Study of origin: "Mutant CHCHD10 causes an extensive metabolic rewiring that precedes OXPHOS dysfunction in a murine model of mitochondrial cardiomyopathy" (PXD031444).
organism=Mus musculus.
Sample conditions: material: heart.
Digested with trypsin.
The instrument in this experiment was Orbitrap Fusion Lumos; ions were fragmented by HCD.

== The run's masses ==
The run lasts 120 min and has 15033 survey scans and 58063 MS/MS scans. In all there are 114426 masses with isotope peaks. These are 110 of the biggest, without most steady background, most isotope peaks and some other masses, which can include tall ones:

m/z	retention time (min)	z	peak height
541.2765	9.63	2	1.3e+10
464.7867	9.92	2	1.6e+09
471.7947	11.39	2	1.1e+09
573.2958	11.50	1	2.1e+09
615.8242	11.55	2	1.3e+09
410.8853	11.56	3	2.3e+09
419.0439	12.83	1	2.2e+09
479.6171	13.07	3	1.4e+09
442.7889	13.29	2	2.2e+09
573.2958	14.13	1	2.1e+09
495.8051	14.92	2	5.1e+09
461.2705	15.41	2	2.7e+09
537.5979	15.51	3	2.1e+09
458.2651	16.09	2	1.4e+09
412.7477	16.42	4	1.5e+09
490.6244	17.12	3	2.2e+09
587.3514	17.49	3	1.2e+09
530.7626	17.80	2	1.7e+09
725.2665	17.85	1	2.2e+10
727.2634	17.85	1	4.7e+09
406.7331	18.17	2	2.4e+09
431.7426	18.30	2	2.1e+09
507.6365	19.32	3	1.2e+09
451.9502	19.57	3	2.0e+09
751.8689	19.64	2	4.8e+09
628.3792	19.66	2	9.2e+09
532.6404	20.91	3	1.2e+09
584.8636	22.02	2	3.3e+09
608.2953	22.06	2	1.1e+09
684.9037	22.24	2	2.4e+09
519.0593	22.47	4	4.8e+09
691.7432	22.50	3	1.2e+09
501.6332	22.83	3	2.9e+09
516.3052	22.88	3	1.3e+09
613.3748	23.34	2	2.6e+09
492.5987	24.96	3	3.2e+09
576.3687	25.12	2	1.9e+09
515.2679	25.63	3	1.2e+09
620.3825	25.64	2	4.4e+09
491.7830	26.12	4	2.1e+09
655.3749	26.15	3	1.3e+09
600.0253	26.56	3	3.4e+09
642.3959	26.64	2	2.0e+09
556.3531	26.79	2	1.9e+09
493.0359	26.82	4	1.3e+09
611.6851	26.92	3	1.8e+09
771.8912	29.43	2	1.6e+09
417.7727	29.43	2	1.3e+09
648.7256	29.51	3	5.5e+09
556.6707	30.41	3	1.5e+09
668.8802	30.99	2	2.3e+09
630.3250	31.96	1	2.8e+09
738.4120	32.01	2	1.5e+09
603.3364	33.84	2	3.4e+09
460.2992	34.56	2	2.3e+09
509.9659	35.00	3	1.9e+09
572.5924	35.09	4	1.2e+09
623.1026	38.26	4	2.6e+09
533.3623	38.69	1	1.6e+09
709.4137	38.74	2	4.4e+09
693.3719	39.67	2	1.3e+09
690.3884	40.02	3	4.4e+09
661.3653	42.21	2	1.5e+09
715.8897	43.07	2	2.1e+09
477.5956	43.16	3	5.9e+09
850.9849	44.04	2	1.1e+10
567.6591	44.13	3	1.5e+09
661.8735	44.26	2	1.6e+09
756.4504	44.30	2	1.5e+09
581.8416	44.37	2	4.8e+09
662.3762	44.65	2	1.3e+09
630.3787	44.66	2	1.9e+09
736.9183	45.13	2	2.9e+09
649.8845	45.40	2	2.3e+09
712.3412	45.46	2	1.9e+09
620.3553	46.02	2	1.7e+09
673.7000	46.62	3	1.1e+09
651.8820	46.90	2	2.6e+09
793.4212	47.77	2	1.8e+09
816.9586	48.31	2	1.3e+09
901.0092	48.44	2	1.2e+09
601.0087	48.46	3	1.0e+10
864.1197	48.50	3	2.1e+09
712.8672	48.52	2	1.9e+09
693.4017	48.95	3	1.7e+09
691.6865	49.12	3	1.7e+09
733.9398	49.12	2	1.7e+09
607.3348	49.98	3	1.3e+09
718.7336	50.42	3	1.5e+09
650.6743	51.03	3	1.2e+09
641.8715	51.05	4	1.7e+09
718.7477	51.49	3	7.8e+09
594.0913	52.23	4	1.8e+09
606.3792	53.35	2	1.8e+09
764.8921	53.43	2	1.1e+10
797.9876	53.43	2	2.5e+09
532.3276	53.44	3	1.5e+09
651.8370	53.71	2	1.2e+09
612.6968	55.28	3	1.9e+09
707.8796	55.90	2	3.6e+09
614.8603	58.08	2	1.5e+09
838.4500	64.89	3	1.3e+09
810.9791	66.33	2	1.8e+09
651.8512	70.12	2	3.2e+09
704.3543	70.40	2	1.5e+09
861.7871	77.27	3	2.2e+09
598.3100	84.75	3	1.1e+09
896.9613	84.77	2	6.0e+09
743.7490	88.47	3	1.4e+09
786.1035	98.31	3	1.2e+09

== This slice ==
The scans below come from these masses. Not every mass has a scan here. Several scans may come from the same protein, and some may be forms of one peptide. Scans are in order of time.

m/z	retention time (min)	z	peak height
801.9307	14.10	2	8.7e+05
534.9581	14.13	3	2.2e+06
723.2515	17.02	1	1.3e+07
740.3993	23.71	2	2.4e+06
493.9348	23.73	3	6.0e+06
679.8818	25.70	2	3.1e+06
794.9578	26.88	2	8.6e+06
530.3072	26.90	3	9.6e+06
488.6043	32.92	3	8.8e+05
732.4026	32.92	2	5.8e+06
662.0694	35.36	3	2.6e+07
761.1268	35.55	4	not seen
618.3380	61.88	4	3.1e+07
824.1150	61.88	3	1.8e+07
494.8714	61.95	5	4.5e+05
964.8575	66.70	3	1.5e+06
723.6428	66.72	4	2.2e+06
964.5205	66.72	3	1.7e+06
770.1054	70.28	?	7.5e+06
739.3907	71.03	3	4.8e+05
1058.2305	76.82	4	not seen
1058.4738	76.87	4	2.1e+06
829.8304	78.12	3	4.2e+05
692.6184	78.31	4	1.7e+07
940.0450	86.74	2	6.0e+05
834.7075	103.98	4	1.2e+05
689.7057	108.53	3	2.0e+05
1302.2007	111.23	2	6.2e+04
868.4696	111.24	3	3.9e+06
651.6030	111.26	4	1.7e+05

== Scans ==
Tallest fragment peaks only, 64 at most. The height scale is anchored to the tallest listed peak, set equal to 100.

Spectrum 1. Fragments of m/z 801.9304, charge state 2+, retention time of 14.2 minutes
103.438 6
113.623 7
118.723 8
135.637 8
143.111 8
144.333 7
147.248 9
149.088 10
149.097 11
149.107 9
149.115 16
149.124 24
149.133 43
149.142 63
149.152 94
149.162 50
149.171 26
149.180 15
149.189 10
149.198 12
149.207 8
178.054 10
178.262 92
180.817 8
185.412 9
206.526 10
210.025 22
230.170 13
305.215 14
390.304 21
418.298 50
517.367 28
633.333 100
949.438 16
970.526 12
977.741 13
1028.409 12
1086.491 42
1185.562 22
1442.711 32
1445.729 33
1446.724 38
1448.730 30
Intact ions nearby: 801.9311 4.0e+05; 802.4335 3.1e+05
Proposed peptide: (tmtpro)-LVHSNDGTQTAR
Probability correct: 0.90
Close rivals: none
From: Smoothelin (Smtn, Q921U8)
Annotated peaks: y(6) 633.333; b(1) 418.298; y(10) 1086.491; b(2) 517.367; y(11) 1185.562; a(1) 390.304; y(9) 949.438; cleaved tag 305.215; b(6) 970.526

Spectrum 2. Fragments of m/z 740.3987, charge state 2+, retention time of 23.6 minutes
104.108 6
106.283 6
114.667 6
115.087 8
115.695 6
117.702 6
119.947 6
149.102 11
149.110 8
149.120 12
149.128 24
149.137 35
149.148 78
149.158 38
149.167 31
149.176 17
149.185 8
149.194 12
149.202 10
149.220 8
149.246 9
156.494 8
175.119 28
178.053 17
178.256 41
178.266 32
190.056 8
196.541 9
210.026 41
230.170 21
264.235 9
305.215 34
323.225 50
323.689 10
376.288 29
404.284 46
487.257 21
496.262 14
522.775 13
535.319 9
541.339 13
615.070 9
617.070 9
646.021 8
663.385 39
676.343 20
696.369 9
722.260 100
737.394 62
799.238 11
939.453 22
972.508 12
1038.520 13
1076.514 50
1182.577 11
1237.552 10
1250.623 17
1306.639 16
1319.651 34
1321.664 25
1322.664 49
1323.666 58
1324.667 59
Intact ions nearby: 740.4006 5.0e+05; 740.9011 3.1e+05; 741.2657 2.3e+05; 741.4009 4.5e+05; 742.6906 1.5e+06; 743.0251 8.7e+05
Proposed peptide: (tmtpro)-VHSDFTAAATR
Probability correct: 0.98
Close rivals: none
From: Clustered mitochondria protein homolog (Cluh, Q5SW19)
Annotated peaks: y(7) 737.394; y(10) 1076.514; b(1) 404.284; cleaved tag 305.215; a(1) 376.288; y(1) 175.119; y(9) 939.453; b(6)-H2O++ 487.257; b(6)++ 496.262; b(2) 541.339; b(7)-H2O++ 522.775

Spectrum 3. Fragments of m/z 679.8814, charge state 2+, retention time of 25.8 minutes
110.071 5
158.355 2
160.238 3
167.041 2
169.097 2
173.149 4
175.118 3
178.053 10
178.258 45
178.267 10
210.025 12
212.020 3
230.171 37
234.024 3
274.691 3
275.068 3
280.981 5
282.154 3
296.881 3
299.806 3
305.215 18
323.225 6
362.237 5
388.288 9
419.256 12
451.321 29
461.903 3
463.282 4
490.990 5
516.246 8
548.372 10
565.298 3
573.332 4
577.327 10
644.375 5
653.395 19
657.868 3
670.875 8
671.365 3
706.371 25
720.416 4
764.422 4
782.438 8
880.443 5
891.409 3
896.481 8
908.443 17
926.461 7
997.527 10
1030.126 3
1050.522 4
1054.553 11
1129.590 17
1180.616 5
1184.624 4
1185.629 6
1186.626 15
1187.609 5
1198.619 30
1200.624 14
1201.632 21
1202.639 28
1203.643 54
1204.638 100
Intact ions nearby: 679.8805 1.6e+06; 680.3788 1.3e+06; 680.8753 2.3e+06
Proposed peptide: unidentified

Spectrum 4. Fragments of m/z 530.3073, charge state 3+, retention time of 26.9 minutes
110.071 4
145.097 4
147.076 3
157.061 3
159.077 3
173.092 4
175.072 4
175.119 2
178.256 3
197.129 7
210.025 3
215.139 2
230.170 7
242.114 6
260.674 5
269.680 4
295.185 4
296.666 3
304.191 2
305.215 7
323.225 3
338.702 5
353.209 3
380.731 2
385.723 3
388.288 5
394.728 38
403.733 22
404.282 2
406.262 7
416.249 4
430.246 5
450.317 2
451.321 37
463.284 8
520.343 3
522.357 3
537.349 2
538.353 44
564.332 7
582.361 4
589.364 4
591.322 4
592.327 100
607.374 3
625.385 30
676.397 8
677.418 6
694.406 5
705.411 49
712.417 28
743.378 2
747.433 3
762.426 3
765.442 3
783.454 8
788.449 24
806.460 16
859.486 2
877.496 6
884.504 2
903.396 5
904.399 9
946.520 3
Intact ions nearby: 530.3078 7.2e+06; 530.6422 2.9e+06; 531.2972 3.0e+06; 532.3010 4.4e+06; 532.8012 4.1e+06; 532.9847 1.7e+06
Proposed peptide: (tmtpro)-TGEITASSSK(tmtpro)
Probability correct: 0.99
Close rivals: none
From: Nuclear protein localization protein 4 homolog (Nploc4, P60670)
Annotated peaks: b(3) 592.327; b(4) 705.411; y(2) 538.353; y(1) 451.321; y(3) 625.385; y(4) 712.417; b(5)-H2O 788.449; b(5) 806.460; y(5) 783.454; b(2) 463.284; cleaved tag 305.215; IT-H2O internal 197.129; b(1) 406.262; a(3) 564.332; a(4) 677.418; b(6) 877.496; y(2)-H2O++ 260.674; y(4)-H2O 694.406; TA internal 173.092; TA-CO internal 145.097; y(2)++ 269.680; SS internal 175.072; SS-H2O internal 157.061; SS-CO internal 147.076; b(7)-H2O 946.520; y(3)-H2O 607.374; y(2)-H2O 520.343; AS internal 159.077; y(5)-H2O 765.442; y(3)-H2O++ 304.191; IT internal 215.139; y(6) 884.504; b(6)-H2O 859.486

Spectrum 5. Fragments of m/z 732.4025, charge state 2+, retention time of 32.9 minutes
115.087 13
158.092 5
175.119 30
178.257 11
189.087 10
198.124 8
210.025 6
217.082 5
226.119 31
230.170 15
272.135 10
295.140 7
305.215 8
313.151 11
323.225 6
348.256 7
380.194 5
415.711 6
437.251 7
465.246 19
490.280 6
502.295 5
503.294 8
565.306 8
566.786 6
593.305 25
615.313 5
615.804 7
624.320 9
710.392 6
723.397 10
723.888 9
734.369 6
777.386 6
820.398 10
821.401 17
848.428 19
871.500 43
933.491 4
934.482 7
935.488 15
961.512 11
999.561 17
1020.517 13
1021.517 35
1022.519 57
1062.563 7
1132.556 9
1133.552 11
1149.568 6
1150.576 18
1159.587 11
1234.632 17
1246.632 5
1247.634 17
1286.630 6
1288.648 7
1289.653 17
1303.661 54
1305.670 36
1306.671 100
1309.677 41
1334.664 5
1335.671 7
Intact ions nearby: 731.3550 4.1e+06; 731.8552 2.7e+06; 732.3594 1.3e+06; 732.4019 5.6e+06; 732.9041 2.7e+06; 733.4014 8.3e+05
Proposed peptide: (tmtpro)-C(cam)QPSAITLNR
Probability correct: 0.99
Close rivals: none
From: Nuclear protein localization protein 4 homolog (Nploc4, P60670)
Annotated peaks: y(8) 871.500; y(1) 175.119; b(2) 593.305; b(1) 465.246; b(5) 848.428; y(9) 999.561; b(6) 961.512; QPS internal 313.151; y(2)-NH3 272.135; precursor-H2O++ 723.397; precursor-NH3++ 723.888; cleaved tag 305.215; a(2) 565.306; y(4) 503.294; QPS-H2O internal 295.140; a(1) 437.251; b(7) 1062.563; b(4) 777.386; y(1)-NH3 158.092

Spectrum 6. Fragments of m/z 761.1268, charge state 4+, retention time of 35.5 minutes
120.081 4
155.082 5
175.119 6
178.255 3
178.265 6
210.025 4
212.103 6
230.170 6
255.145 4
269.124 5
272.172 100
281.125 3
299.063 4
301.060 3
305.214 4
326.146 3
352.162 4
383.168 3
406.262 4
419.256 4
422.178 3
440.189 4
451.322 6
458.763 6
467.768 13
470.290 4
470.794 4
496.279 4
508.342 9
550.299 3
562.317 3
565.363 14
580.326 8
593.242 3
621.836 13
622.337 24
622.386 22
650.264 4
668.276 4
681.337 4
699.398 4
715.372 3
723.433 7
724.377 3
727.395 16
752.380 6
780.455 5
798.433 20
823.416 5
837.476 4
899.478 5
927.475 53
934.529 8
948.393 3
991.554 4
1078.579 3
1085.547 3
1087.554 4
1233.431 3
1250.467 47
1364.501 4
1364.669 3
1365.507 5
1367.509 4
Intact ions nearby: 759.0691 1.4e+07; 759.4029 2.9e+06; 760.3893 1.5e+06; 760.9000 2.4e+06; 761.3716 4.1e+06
Proposed peptide: (tmtpro)-TSSFAEPGGGGGGGGGGPGGSASGPGGTGGGK(tmtpro)
Probability correct: 0.99
Close rivals: none
From: Glycogen synthase kinase-3 alpha (Gsk3a, Q2NL51)
Annotated peaks: b(6) 927.475; y(4) 622.386; b(5) 798.433; b(4) 727.395; y(3) 565.363; y(8)++ 467.768; y(2) 508.342; y(8) 934.529; b(3) 580.326; y(5) 723.433; y(1) 451.322; PGG internal 212.103; y(8)-H2O++ 458.763; a(6) 899.478; y(6) 780.455; PGGG internal 269.124; immonium F 120.081; y(9)++ 496.279; y(9) 991.554; b(1) 406.262; cleaved tag 305.214; a(4) 699.398; y(7) 837.476; b(3)-H2O 562.317; y(10) 1078.579; PGGGGG internal 383.168; PGGGG internal 326.146; y(15)++ 724.377; y(15)-H2O++ 715.372

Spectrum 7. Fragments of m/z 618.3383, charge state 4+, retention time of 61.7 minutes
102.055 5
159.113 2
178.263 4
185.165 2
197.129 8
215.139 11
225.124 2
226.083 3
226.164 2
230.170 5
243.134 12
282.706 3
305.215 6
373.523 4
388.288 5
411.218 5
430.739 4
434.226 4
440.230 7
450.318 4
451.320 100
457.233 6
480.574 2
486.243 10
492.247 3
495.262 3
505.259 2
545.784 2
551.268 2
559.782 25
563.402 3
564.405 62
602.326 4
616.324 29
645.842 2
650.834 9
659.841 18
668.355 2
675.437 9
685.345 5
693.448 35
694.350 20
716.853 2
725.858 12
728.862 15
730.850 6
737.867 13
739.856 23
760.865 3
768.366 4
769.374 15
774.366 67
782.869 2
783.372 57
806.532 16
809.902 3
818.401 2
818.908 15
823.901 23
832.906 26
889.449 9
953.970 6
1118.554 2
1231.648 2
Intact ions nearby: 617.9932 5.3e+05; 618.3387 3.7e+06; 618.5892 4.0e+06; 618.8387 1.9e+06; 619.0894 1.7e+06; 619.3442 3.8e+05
Proposed peptide: (tmtpro)-HFRDEELSC(cam)SVLELK(tmtpro)
Probability correct: 0.99
Close rivals: none
From: Serine protease inhibitor A3K (Serpina3k, P07759) (or a close relative)
Annotated peaks: y(1) 451.320; b(10)-H2O++ 774.366; y(2) 564.405; b(10)++ 783.372; y(3) 693.448; b(7)++ 616.324; b(11)++ 832.906; b(6)++ 559.782; b(11)-H2O++ 823.901; b(9)++ 739.856; b(8)++ 659.841; y(4) 806.532; EL internal 243.134; EL-CO internal 215.139; b(8)-H2O++ 650.834; y(3)-H2O 675.437; b(12)++ 889.449; b(8)+++ 440.230; b(13)++ 953.970; b(9)-H2O++ 730.850; cleaved tag 305.215; immonium E 102.055; b(7)+++ 411.218; b(4)++ 430.739; b(6)+++ 373.523; y(2)++ 282.706; b(5)++ 495.262; y(1)++ 226.164; EL-H2O internal 225.124; b(6)-NH3++ 551.268; b(7) 1231.648; b(6) 1118.554

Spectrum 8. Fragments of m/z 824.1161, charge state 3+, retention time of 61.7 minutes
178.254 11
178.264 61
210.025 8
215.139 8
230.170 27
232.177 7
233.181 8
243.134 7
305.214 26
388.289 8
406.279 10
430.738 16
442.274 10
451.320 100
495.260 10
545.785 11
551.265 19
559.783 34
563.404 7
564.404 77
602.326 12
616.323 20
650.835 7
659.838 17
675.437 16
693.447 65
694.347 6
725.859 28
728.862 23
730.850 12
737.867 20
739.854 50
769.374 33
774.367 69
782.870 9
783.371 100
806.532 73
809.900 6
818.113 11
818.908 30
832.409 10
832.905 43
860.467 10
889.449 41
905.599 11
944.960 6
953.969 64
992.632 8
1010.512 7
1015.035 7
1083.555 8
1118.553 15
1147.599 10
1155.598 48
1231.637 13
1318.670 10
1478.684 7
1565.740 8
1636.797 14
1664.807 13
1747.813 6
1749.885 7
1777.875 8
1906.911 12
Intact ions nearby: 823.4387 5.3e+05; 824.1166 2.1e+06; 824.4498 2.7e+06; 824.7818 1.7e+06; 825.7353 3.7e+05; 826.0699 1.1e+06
Same neutral mass as scan 7, at another charge and at about the same time. Recurring here: that scan's b(10)++, b(11)++, b(12)++, b(13)++, y(1), y(2), y(3) and y(4).
Proposed peptide: (tmtpro)-HFRDEELSC(cam)SVLELK(tmtpro)
Probability correct: 0.99
Close rivals: none
From: Serine protease inhibitor A3K (Serpina3k, P07759) (or a close relative)
Annotated peaks: b(10)++ 783.371; y(1) 451.320; y(2) 564.404; y(4) 806.532; b(10)-H2O++ 774.367; y(3) 693.447; b(13)++ 953.969; b(9)++ 739.854; b(11)++ 832.905; b(12)++ 889.449; b(6)++ 559.783; cleaved tag 305.214; b(7)++ 616.323; b(6)-NH3++ 551.265; b(8)++ 659.838; b(4)++ 430.738; y(3)-H2O 675.437; b(6) 1118.553; b(11) 1664.807; b(7) 1231.637; b(9)-H2O++ 730.850; y(5) 905.599; precursor-H2O+++ 818.113; b(8) 1318.670; b(5)++ 495.260; b(4) 860.467; b(1) 442.274; y(6) 992.632; EL-CO internal 215.139; b(12) 1777.875; b(10) 1565.740; EL internal 243.134; y(14)++ 1015.035; a(12) 1749.885; b(8)-H2O++ 650.835; b(14)++ 1010.512; b(13)-H2O++ 944.960

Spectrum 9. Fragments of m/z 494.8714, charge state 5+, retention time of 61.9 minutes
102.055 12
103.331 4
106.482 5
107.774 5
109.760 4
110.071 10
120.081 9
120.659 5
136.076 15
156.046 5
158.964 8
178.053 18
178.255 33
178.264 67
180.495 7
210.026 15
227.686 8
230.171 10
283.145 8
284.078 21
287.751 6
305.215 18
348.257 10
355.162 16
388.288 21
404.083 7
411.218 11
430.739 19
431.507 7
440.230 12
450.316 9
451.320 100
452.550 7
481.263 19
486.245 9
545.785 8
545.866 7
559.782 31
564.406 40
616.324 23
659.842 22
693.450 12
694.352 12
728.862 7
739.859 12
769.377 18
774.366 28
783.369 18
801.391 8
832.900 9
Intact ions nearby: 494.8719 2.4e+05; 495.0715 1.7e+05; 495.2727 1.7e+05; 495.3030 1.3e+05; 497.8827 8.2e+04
Same neutral mass as scan 7, at another charge and at about the same time. Shared peaks include that scan's b(8)++, b(8)+++, b(9)++, b(10)++, b(11)++, y(1), y(2) and y(3).
Proposed peptide: (tmtpro)-HFRDEELSC(cam)SVLELK(tmtpro)
Probability correct: 0.99
Close rivals: none
From: Serine protease inhibitor A3K (Serpina3k, P07759) (or a close relative)
Annotated peaks: y(1) 451.320; y(2) 564.406; b(6)++ 559.782; b(10)-H2O++ 774.366; b(7)++ 616.324; b(8)++ 659.842; b(4)++ 430.739; cleaved tag 305.215; b(10)++ 783.369; immonium E 102.055; y(3) 693.450; b(9)++ 739.859; b(8)+++ 440.230; b(7)+++ 411.218; immonium H 110.071; immonium F 120.081; b(11)++ 832.900

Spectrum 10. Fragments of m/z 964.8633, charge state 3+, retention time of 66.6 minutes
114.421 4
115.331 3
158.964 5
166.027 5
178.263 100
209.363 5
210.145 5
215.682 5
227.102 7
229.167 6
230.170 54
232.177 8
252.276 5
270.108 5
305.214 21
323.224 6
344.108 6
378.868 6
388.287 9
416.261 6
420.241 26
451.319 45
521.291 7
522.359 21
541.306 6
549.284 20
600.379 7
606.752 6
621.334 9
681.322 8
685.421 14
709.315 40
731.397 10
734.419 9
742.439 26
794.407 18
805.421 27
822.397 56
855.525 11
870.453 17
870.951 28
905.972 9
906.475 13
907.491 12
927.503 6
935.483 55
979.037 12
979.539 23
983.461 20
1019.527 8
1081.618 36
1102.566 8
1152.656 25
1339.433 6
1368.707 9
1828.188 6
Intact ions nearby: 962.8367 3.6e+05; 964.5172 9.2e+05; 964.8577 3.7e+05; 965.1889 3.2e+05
Proposed peptide: (tmtpro)-DEC(cam)LLPC(cam)K(tmtpro)DAPELGYAK(tmtpro) with an M+1 precursor
Probability correct: 0.90
Close rivals: none
From: Nuclear protein localization protein 4 homolog (Nploc4, P60670)
Annotated peaks: b(4) 822.397; b(5) 935.483; y(1) 451.319; b(3) 709.315; y(7) 1081.618; b(9)++ isotope 870.951; PC(cam)K(tmtpro)D internal 805.421; y(4) 742.439; b(1) 420.241; y(8) 1152.656; y(12)++ isotope 979.539; y(2) 522.359; cleaved tag 305.214; b(2) 549.284; a(4) 794.407; b(9)++ 870.453; y(3) 685.421; b(10)++ isotope 906.475; a(5) 907.491; y(12)++ 979.037; y(5) 855.525; b(10)++ 905.972; a(3) 681.322; a(2) 521.291; PE internal 227.102

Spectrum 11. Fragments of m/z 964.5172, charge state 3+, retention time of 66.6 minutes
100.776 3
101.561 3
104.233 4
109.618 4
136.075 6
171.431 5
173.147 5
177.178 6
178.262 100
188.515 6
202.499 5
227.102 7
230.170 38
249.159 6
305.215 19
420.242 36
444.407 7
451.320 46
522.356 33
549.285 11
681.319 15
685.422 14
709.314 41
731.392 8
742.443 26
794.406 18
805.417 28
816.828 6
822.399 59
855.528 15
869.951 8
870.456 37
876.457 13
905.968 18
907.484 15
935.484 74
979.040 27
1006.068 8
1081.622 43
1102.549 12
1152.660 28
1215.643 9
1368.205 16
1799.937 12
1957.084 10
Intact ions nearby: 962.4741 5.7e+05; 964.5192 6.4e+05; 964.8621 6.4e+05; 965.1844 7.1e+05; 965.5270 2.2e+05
Proposed peptide: (tmtpro)-DEC(cam)LLPC(cam)K(tmtpro)DAPELGYAK(tmtpro)
Probability correct: 0.99
Close rivals: none
From: Nuclear protein localization protein 4 homolog (Nploc4, P60670)
Annotated peaks: b(5) 935.484; b(4) 822.399; y(1) 451.320; y(7) 1081.622; b(3) 709.314; b(9)++ 870.456; b(1) 420.242; y(2) 522.356; PC(cam)K(tmtpro)D internal 805.417; y(8) 1152.660; y(12)++ 979.040; y(4) 742.443; cleaved tag 305.215; a(4) 794.406; b(10)++ 905.968; a(5) 907.484; y(5) 855.528; a(3) 681.319; y(3) 685.422; PC(cam)K(tmtpro)DA internal 876.457; b(2) 549.285; y(12) 1957.084; PE internal 227.102; immonium Y 136.075

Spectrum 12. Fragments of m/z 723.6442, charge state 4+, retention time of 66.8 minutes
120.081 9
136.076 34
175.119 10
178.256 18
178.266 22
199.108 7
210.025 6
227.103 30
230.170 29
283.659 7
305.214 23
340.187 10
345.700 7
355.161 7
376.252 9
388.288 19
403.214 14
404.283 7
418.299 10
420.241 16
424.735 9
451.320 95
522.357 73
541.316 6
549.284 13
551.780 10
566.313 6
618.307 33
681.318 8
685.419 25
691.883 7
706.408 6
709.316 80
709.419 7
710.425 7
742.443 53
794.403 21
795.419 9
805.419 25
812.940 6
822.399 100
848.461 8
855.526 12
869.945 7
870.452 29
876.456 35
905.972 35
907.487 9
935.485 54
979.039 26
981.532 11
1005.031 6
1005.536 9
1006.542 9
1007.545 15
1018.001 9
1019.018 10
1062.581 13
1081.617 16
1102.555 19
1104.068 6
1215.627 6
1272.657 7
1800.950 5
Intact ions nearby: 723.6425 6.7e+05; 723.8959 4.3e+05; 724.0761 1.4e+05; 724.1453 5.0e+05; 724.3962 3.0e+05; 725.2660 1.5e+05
The same neutral mass as scan 11, in a different charge state and at about the same time. Shared peaks include scan 11's b(10)++, y(1), y(2), y(3), y(4), y(5), y(7) and y(12)++.
Proposed peptide: (tmtpro)-DEC(cam)LLPC(cam)K(tmtpro)DAPELGYAK(tmtpro)
Probability correct: 0.99
Close rivals: none
From: Nuclear protein localization protein 4 homolog (Nploc4, P60670)
Annotated peaks: b(4) 822.399; y(1) 451.320; b(3) 709.316; y(2) 522.357; b(5) 935.485; y(4) 742.443; b(10)++ 905.972; PC(cam)K(tmtpro)DA internal 876.456; immonium Y 136.076; PE internal 227.103; b(9)++ 870.452; y(12)++ 979.039; PC(cam)K(tmtpro)D internal 805.419; y(3) 685.419; cleaved tag 305.214; a(4) 794.403; y(7) 1081.617; b(1) 420.241; b(2) 549.284; y(5) 855.526; PEL internal 340.187; b(12)++ 1019.018; a(5) 907.487; a(3) 681.318; PE-CO internal 199.108; y(7)++ 541.316; b(14)++ 1104.068; b(8)++ 812.940

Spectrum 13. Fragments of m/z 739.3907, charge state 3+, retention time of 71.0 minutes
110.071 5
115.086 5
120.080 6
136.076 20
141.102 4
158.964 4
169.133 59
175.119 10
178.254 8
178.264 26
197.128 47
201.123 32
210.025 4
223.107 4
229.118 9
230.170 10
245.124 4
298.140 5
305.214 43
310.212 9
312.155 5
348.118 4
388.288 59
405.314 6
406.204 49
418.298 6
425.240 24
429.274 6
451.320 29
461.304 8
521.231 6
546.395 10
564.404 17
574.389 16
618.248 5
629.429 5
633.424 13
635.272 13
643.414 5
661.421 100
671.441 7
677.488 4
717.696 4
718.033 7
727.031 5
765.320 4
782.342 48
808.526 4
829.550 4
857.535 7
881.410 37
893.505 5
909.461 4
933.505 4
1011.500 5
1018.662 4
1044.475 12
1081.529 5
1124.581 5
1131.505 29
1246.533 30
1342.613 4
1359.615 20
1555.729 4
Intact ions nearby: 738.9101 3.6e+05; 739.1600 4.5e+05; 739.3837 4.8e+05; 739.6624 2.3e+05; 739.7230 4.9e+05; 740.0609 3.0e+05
Proposed peptide: DLK(tmtpro)PVLDSYVFNDGSSR
Probability correct: 0.99
Close rivals: none
From: Tumor susceptibility gene 101 protein (Tsg101, Q61187)
Annotated peaks: b(3) 661.421; PV-CO internal 169.133; y(4) 406.204; y(7) 782.342; PV internal 197.128; cleaved tag 305.214; y(8) 881.410; a(2) 201.123; y(11) 1246.533; y(10) 1131.505; PVLD internal 425.240; y(12) 1359.615; immonium Y 136.076; y(6) 635.272; a(3) 633.424; y(9) 1044.475; LK(tmtpro) internal 546.395; y(1) 175.119; PVL internal 310.212; b(2) 229.118; b(5) 857.535; b(5)++ 429.274; immonium F 120.080; y(5) 521.231; y(6)-NH3 618.248; b(3)-H2O 643.414; K(tmtpro)PV internal 629.429; a(5) 829.550; y(7)-NH3 765.320; y(2)-NH3 245.124; y(14) 1555.729

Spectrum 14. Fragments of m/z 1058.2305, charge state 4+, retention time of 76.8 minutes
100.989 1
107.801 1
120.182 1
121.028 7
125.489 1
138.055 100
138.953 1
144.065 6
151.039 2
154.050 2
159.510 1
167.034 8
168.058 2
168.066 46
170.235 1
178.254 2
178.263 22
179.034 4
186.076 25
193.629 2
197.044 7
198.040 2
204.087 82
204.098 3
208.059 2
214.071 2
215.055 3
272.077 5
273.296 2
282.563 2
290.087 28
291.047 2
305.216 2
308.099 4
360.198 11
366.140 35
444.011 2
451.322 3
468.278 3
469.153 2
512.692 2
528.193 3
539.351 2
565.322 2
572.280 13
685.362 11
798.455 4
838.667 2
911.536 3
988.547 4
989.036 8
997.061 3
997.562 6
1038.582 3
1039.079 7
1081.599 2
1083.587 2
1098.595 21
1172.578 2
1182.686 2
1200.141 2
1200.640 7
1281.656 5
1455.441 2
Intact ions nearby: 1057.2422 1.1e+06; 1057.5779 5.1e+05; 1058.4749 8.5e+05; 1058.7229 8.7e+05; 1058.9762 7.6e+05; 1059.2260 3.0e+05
Proposed peptide: (tmtpro)-YTGNASALLILPDQGR, glycosylated (about 2237 Da of glycan, composition uncertain)
Probability correct: 0.90
Close rivals: none
From: Serine protease inhibitor A3K (Serpina3k, P07759)
Annotated peaks: ox HexNAc fragment 138.055; ox HexNAc 204.087; ox HexNAc-2H2O 168.066; ox HexHexNAc 366.140; ox NeuGc-H2O 290.087; ox HexNAc-H2O 186.076; Y1++ 1098.595; y(5) 572.280; y(3) 360.198; y(6) 685.362; Y2++ isotope 1200.640; Y0++ isotope 997.562; ox HexNAc fragment 144.065; ox NeuGc 308.099; y(7) 798.455; y(8) 911.536; Y0++ 997.061; b(1) 468.278; ox Hex2HexNAc 528.193; Y2++ 1200.141; y(11) 1182.686; cleaved tag 305.216

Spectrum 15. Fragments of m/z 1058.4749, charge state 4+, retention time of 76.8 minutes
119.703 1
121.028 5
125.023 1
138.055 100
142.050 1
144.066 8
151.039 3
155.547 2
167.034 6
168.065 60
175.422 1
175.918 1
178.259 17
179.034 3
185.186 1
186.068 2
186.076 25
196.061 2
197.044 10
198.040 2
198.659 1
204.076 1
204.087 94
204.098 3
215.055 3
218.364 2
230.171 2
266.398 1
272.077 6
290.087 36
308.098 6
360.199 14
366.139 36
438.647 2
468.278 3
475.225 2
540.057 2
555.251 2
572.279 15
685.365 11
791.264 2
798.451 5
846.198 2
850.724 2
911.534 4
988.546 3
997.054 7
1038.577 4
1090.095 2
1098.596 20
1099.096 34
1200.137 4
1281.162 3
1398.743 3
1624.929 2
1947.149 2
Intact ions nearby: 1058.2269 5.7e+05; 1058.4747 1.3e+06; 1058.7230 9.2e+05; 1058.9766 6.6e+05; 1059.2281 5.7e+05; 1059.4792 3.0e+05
Proposed peptide: (tmtpro)-YTGN(HexNAc4Hex5NeuGc2)ASALLILPDQGR with an M+1 precursor
Probability correct: 0.90
Close rivals: none
From: Serine protease inhibitor A3K (Serpina3k, P07759)
Annotated peaks: ox HexNAc fragment 138.055; ox HexNAc 204.087; ox HexNAc-2H2O 168.065; ox HexHexNAc 366.139; ox NeuGc-H2O 290.087; Y1++ isotope 1099.096; ox HexNAc-H2O 186.076; Y1++ 1098.596; y(5) 572.279; y(3) 360.199; y(6) 685.365; ox HexNAc fragment 144.066; Y0++ 997.054; ox NeuGc 308.098; y(7) 798.451; Y2++ 1200.137; y(8) 911.534; b(1) 468.278; Y3++ 1281.162; y(5)-NH3 555.251; y(4) 475.225

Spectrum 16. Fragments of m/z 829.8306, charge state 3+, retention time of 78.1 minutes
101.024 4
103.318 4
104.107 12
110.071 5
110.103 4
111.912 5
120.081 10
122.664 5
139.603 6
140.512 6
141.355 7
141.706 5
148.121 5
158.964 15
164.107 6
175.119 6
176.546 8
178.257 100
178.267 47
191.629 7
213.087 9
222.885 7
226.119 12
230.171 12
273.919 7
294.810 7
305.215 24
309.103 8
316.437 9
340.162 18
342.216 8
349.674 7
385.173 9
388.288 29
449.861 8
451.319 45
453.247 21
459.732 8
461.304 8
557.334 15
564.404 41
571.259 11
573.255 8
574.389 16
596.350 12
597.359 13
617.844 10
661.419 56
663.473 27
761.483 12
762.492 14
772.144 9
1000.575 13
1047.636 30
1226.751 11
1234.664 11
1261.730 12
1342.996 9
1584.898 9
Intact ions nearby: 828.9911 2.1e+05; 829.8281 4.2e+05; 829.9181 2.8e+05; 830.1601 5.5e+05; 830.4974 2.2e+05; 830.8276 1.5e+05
Proposed peptide: DIK(tmtpro)PQNLLVDPDTAVLK(tmtpro)
Probability correct: 0.99
Close rivals: none
From: Glycogen synthase kinase-3 alpha (Gsk3a, Q2NL51)
Annotated peaks: b(3) 661.419; y(1) 451.319; y(2) 564.404; y(7) 1047.636; y(3) 663.473; cleaved tag 305.215; PQNL internal 453.247; PQN internal 340.162; b(7)++ 557.334; b(6) 1000.575; y(9) 1261.730; b(8) 1226.751; PDTA internal 385.173

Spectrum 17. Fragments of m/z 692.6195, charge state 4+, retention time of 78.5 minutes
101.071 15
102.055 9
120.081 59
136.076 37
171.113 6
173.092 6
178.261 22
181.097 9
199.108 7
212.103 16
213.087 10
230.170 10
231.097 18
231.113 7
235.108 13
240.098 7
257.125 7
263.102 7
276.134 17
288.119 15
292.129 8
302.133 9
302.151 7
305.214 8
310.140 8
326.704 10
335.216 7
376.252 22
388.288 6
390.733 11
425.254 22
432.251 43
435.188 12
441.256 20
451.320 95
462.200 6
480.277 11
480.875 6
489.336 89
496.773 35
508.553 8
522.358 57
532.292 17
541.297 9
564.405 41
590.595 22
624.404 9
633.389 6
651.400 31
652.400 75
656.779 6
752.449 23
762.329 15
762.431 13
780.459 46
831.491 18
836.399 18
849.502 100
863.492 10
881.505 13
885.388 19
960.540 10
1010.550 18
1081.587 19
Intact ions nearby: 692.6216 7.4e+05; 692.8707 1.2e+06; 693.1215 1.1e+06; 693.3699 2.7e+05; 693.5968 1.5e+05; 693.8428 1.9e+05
Proposed peptide: (tmtpro)-ALYQTEAFTADFQQPTEAK(tmtpro)
Probability correct: 0.99
Close rivals: none
From: Serine protease inhibitor A3K (Serpina3k, P07759)
Annotated peaks: y(5) 849.502; y(1) 451.320; b(2) 489.336; b(3) 652.400; immonium F 120.081; y(2) 522.358; b(4) 780.459; immonium Y 136.076; y(3) 651.400; y(4) 752.449; b(1) 376.252; y(5)++ 425.254; b(7) 1081.587; TE internal 231.097; b(6) 1010.550; y(5)-H2O 831.491; FQ internal 276.134; immonium Q 101.071; TAD internal 288.119; b(5) 881.505; DF-CO internal 235.108; FTAD internal 435.188; y(6)-H2O++ 480.277; y(6)-NH3 960.540; b(5)-H2O 863.492; TE-H2O internal 213.087; immonium E 102.055; PT-H2O internal 181.097; TEA internal 302.133; a(3) 624.404; cleaved tag 305.214; YQ internal 292.129; QQ internal 257.125; PT internal 199.108; DF internal 263.102; y(3)-H2O 633.389; PT-CO internal 171.113; TA internal 173.092; ADFQ internal 462.200

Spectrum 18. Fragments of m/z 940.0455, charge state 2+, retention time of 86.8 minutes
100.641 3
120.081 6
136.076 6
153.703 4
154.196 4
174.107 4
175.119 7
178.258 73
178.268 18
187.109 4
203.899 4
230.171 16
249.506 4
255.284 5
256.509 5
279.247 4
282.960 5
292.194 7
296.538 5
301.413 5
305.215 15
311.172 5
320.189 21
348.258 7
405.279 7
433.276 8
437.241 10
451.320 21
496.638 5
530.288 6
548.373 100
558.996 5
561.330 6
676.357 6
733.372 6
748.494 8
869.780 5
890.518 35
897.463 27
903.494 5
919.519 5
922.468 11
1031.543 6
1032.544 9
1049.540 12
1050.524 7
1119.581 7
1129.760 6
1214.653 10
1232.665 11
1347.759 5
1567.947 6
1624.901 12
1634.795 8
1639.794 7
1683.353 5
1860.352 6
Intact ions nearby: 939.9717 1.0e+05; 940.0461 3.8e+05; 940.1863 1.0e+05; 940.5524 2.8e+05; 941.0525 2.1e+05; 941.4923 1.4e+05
Proposed peptide: no reliable match

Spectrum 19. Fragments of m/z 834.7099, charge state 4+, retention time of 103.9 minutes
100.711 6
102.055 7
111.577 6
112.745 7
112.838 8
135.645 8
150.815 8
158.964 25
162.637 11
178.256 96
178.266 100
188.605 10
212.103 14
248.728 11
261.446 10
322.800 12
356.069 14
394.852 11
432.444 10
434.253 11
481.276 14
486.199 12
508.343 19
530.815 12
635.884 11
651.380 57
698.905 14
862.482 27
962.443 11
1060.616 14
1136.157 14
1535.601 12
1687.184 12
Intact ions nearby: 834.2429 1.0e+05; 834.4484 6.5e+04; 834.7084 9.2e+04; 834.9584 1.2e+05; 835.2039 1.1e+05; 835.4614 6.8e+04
Proposed peptide: (tmtpro)-AFGAPNVVEDEIDQYLSK(tmtpro)QDGK(tmtpro)
Probability correct: 0.60
Close rivals: something else (0.40)
From: Nuclear protein localization protein 4 homolog (Nploc4, P60670), if the peptide is right
Annotated peaks: b(4) 651.380; b(6) 862.482; y(2) 508.343; b(8) 1060.616; y(6)++ 635.884; immonium E 102.055

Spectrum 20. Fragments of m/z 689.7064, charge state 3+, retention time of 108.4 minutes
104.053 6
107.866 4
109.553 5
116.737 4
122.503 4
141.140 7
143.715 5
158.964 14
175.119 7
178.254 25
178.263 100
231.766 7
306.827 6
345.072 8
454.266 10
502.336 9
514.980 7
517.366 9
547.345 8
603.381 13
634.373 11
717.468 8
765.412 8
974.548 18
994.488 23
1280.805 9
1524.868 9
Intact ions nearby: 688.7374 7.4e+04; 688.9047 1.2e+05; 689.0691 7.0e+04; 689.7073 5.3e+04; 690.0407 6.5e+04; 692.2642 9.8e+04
Proposed peptide: (tmtpro)-LESMNDVEELTTLLR
Probability correct: 0.99
Close rivals: none
From: Smoothelin (Smtn, Q921U8)
Annotated peaks: b(6) 994.488; y(8) 974.548; y(5) 603.381; b(3) 634.373; y(4) 502.336; b(4) 765.412; b(2) 547.345; y(1) 175.119; immonium M 104.053

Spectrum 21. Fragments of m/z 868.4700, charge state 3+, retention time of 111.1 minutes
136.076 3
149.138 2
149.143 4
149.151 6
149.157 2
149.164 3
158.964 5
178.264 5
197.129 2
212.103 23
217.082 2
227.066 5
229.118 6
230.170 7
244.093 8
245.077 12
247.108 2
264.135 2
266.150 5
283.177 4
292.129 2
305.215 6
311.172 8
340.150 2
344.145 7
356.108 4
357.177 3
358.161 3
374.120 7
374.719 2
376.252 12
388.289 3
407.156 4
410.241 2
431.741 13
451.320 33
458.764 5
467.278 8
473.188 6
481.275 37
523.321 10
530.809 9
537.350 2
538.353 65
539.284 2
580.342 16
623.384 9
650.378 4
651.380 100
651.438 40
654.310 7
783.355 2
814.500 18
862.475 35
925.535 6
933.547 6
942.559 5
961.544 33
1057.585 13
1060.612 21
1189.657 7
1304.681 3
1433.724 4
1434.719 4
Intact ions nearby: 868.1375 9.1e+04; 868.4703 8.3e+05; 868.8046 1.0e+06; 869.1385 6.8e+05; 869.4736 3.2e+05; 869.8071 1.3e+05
Proposed peptide: (tmtpro)-AFGAPNVVEDEIDQYLSK(tmtpro)
Probability correct: 0.99
Close rivals: none
From: Nuclear protein localization protein 4 homolog (Nploc4, P60670)
Annotated peaks: b(4) 651.380; y(2) 538.353; y(3) 651.438; b(6) 862.475; b(7) 961.544; y(1) 451.320; PN internal 212.103; b(8) 1060.612; y(4) 814.500; b(3) 580.342; y(6) 1057.585; ED internal 245.077; b(1) 376.252; b(2) 523.321; a(4) 623.384; DQ internal 244.093; PNV internal 311.172; EDE internal 374.120; PNVVED internal 654.310; VED internal 344.145; b(9) 1189.657; VEDE internal 473.188; y(5)-NH3 925.535; a(7) 933.547; cleaved tag 305.215; VE internal 229.118; ED-H2O internal 227.066; y(5) 942.559; b(11) isotope 1434.719; EDE-H2O internal 356.108; b(11) 1433.724; DQY internal 407.156; b(10) 1304.681; immonium Y 136.076; DEI internal 358.161; IDQ internal 357.177; PNVVE internal 539.284; DEI-H2O internal 340.150; QY-CO internal 264.135; PNVV internal 410.241; ED-CO internal 217.082; QY internal 292.129

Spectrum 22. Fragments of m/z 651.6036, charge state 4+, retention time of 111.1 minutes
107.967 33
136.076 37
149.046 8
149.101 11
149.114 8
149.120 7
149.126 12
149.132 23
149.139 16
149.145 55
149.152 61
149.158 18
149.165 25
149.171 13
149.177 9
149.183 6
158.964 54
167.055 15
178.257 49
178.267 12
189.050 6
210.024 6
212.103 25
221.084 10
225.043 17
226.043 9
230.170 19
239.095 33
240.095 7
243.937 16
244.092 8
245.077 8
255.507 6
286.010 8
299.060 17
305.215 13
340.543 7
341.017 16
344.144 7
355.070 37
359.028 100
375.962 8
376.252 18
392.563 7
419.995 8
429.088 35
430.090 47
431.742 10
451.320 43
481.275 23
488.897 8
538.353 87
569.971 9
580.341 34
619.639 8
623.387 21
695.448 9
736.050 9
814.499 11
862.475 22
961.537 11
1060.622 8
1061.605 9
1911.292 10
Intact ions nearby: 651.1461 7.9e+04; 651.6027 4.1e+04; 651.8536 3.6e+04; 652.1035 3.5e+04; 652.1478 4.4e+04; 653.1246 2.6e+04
Same neutral mass as scan 21, in a different charge state and at about the same time. The peaks in common include that scan's b(1), b(3), b(6), b(7), b(8), y(1), y(2) and y(4).
Proposed peptide: (tmtpro)-AFGAPNVVEDEIDQYLSK(tmtpro)
Probability correct: 0.90
Close rivals: none
From: Nuclear protein localization protein 4 homolog (Nploc4, P60670)
Annotated peaks: y(2) 538.353; y(1) 451.320; immonium Y 136.076; b(3) 580.341; b(6) 862.475; b(1) 376.252; cleaved tag 305.215; y(4) 814.499; b(7) 961.537; b(8) 1060.622; VED internal 344.144

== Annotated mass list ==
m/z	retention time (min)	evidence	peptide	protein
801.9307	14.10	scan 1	(tmtpro)-LVHSNDGTQTAR	Smtn
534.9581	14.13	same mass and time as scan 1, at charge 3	(tmtpro)-LVHSNDGTQTAR	Smtn
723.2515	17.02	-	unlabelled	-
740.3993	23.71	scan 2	(tmtpro)-VHSDFTAAATR	Cluh
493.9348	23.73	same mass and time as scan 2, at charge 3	(tmtpro)-VHSDFTAAATR	Cluh
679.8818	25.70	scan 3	unlabelled	-
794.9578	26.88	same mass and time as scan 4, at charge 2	(tmtpro)-TGEITASSSK(tmtpro)	Nploc4
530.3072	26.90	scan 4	(tmtpro)-TGEITASSSK(tmtpro)	Nploc4
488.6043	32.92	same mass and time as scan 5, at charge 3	(tmtpro)-C(cam)QPSAITLNR	Nploc4
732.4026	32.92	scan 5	(tmtpro)-C(cam)QPSAITLNR	Nploc4
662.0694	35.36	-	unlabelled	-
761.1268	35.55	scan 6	(tmtpro)-TSSFAEPGGGGGGGGGGPGGSASGPGGTGGGK(tmtpro)	Gsk3a
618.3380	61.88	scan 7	(tmtpro)-HFRDEELSC(cam)SVLELK(tmtpro)	Serpina3k (or a close relative)
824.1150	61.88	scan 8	(tmtpro)-HFRDEELSC(cam)SVLELK(tmtpro)	Serpina3k (or a close relative)
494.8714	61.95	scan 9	(tmtpro)-HFRDEELSC(cam)SVLELK(tmtpro)	Serpina3k (or a close relative)
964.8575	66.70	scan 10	(tmtpro)-DEC(cam)LLPC(cam)K(tmtpro)DAPELGYAK(tmtpro) with an M+1 precursor	Nploc4
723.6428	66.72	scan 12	(tmtpro)-DEC(cam)LLPC(cam)K(tmtpro)DAPELGYAK(tmtpro)	Nploc4
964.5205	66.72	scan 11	(tmtpro)-DEC(cam)LLPC(cam)K(tmtpro)DAPELGYAK(tmtpro)	Nploc4
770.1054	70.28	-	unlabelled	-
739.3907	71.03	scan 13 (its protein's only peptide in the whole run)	DLK(tmtpro)PVLDSYVFNDGSSR	Tsg101 (rests on one peptide)
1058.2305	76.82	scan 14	(tmtpro)-YTGNASALLILPDQGR plus an N-glycan near 2237 Da; its composition is open	Serpina3k
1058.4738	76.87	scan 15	(tmtpro)-YTGN(HexNAc4Hex5NeuGc2)ASALLILPDQGR with an M+1 precursor	Serpina3k
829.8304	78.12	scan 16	DIK(tmtpro)PQNLLVDPDTAVLK(tmtpro)	Gsk3a
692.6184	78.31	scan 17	(tmtpro)-ALYQTEAFTADFQQPTEAK(tmtpro)	Serpina3k
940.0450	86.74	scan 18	unlabelled	-
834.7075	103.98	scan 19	(tmtpro)-AFGAPNVVEDEIDQYLSK(tmtpro)QDGK(tmtpro) (uncertain)	Nploc4, if the peptide is right
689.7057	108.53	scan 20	(tmtpro)-LESMNDVEELTTLLR	Smtn
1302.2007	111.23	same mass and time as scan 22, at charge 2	(tmtpro)-AFGAPNVVEDEIDQYLSK(tmtpro)	Nploc4
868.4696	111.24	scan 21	(tmtpro)-AFGAPNVVEDEIDQYLSK(tmtpro)	Nploc4
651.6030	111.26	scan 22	(tmtpro)-AFGAPNVVEDEIDQYLSK(tmtpro)	Nploc4

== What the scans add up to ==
- Scans 1 and 20: 2 peptides of Smoothelin (Smtn, Q921U8). These scans cover residues 86-100 and 670-681 of its 923 residues.
- Scans 4, 5, 10, 11, 12, 21 and 22: 4 peptides of Nuclear protein localization protein 4 homolog (Nploc4, P60670). These scans cover residues 53-62, 99-116, 208-217 and 397-413 of its 608 residues. Scan 19 may belong here too.
- Scans 6 and 16: 2 peptides of Glycogen synthase kinase-3 alpha (Gsk3a, Q2NL51). These scans cover residues 19-50 and 244-260 of its 490 residues.
- Scans 7, 8, 9, 14, 15 and 17: 3 peptides of Serine protease inhibitor A3K (Serpina3k, P07759). These scans cover residues 158-176 and 252-282 of its 418 residues. 1 of the peptides could also come from a close relative.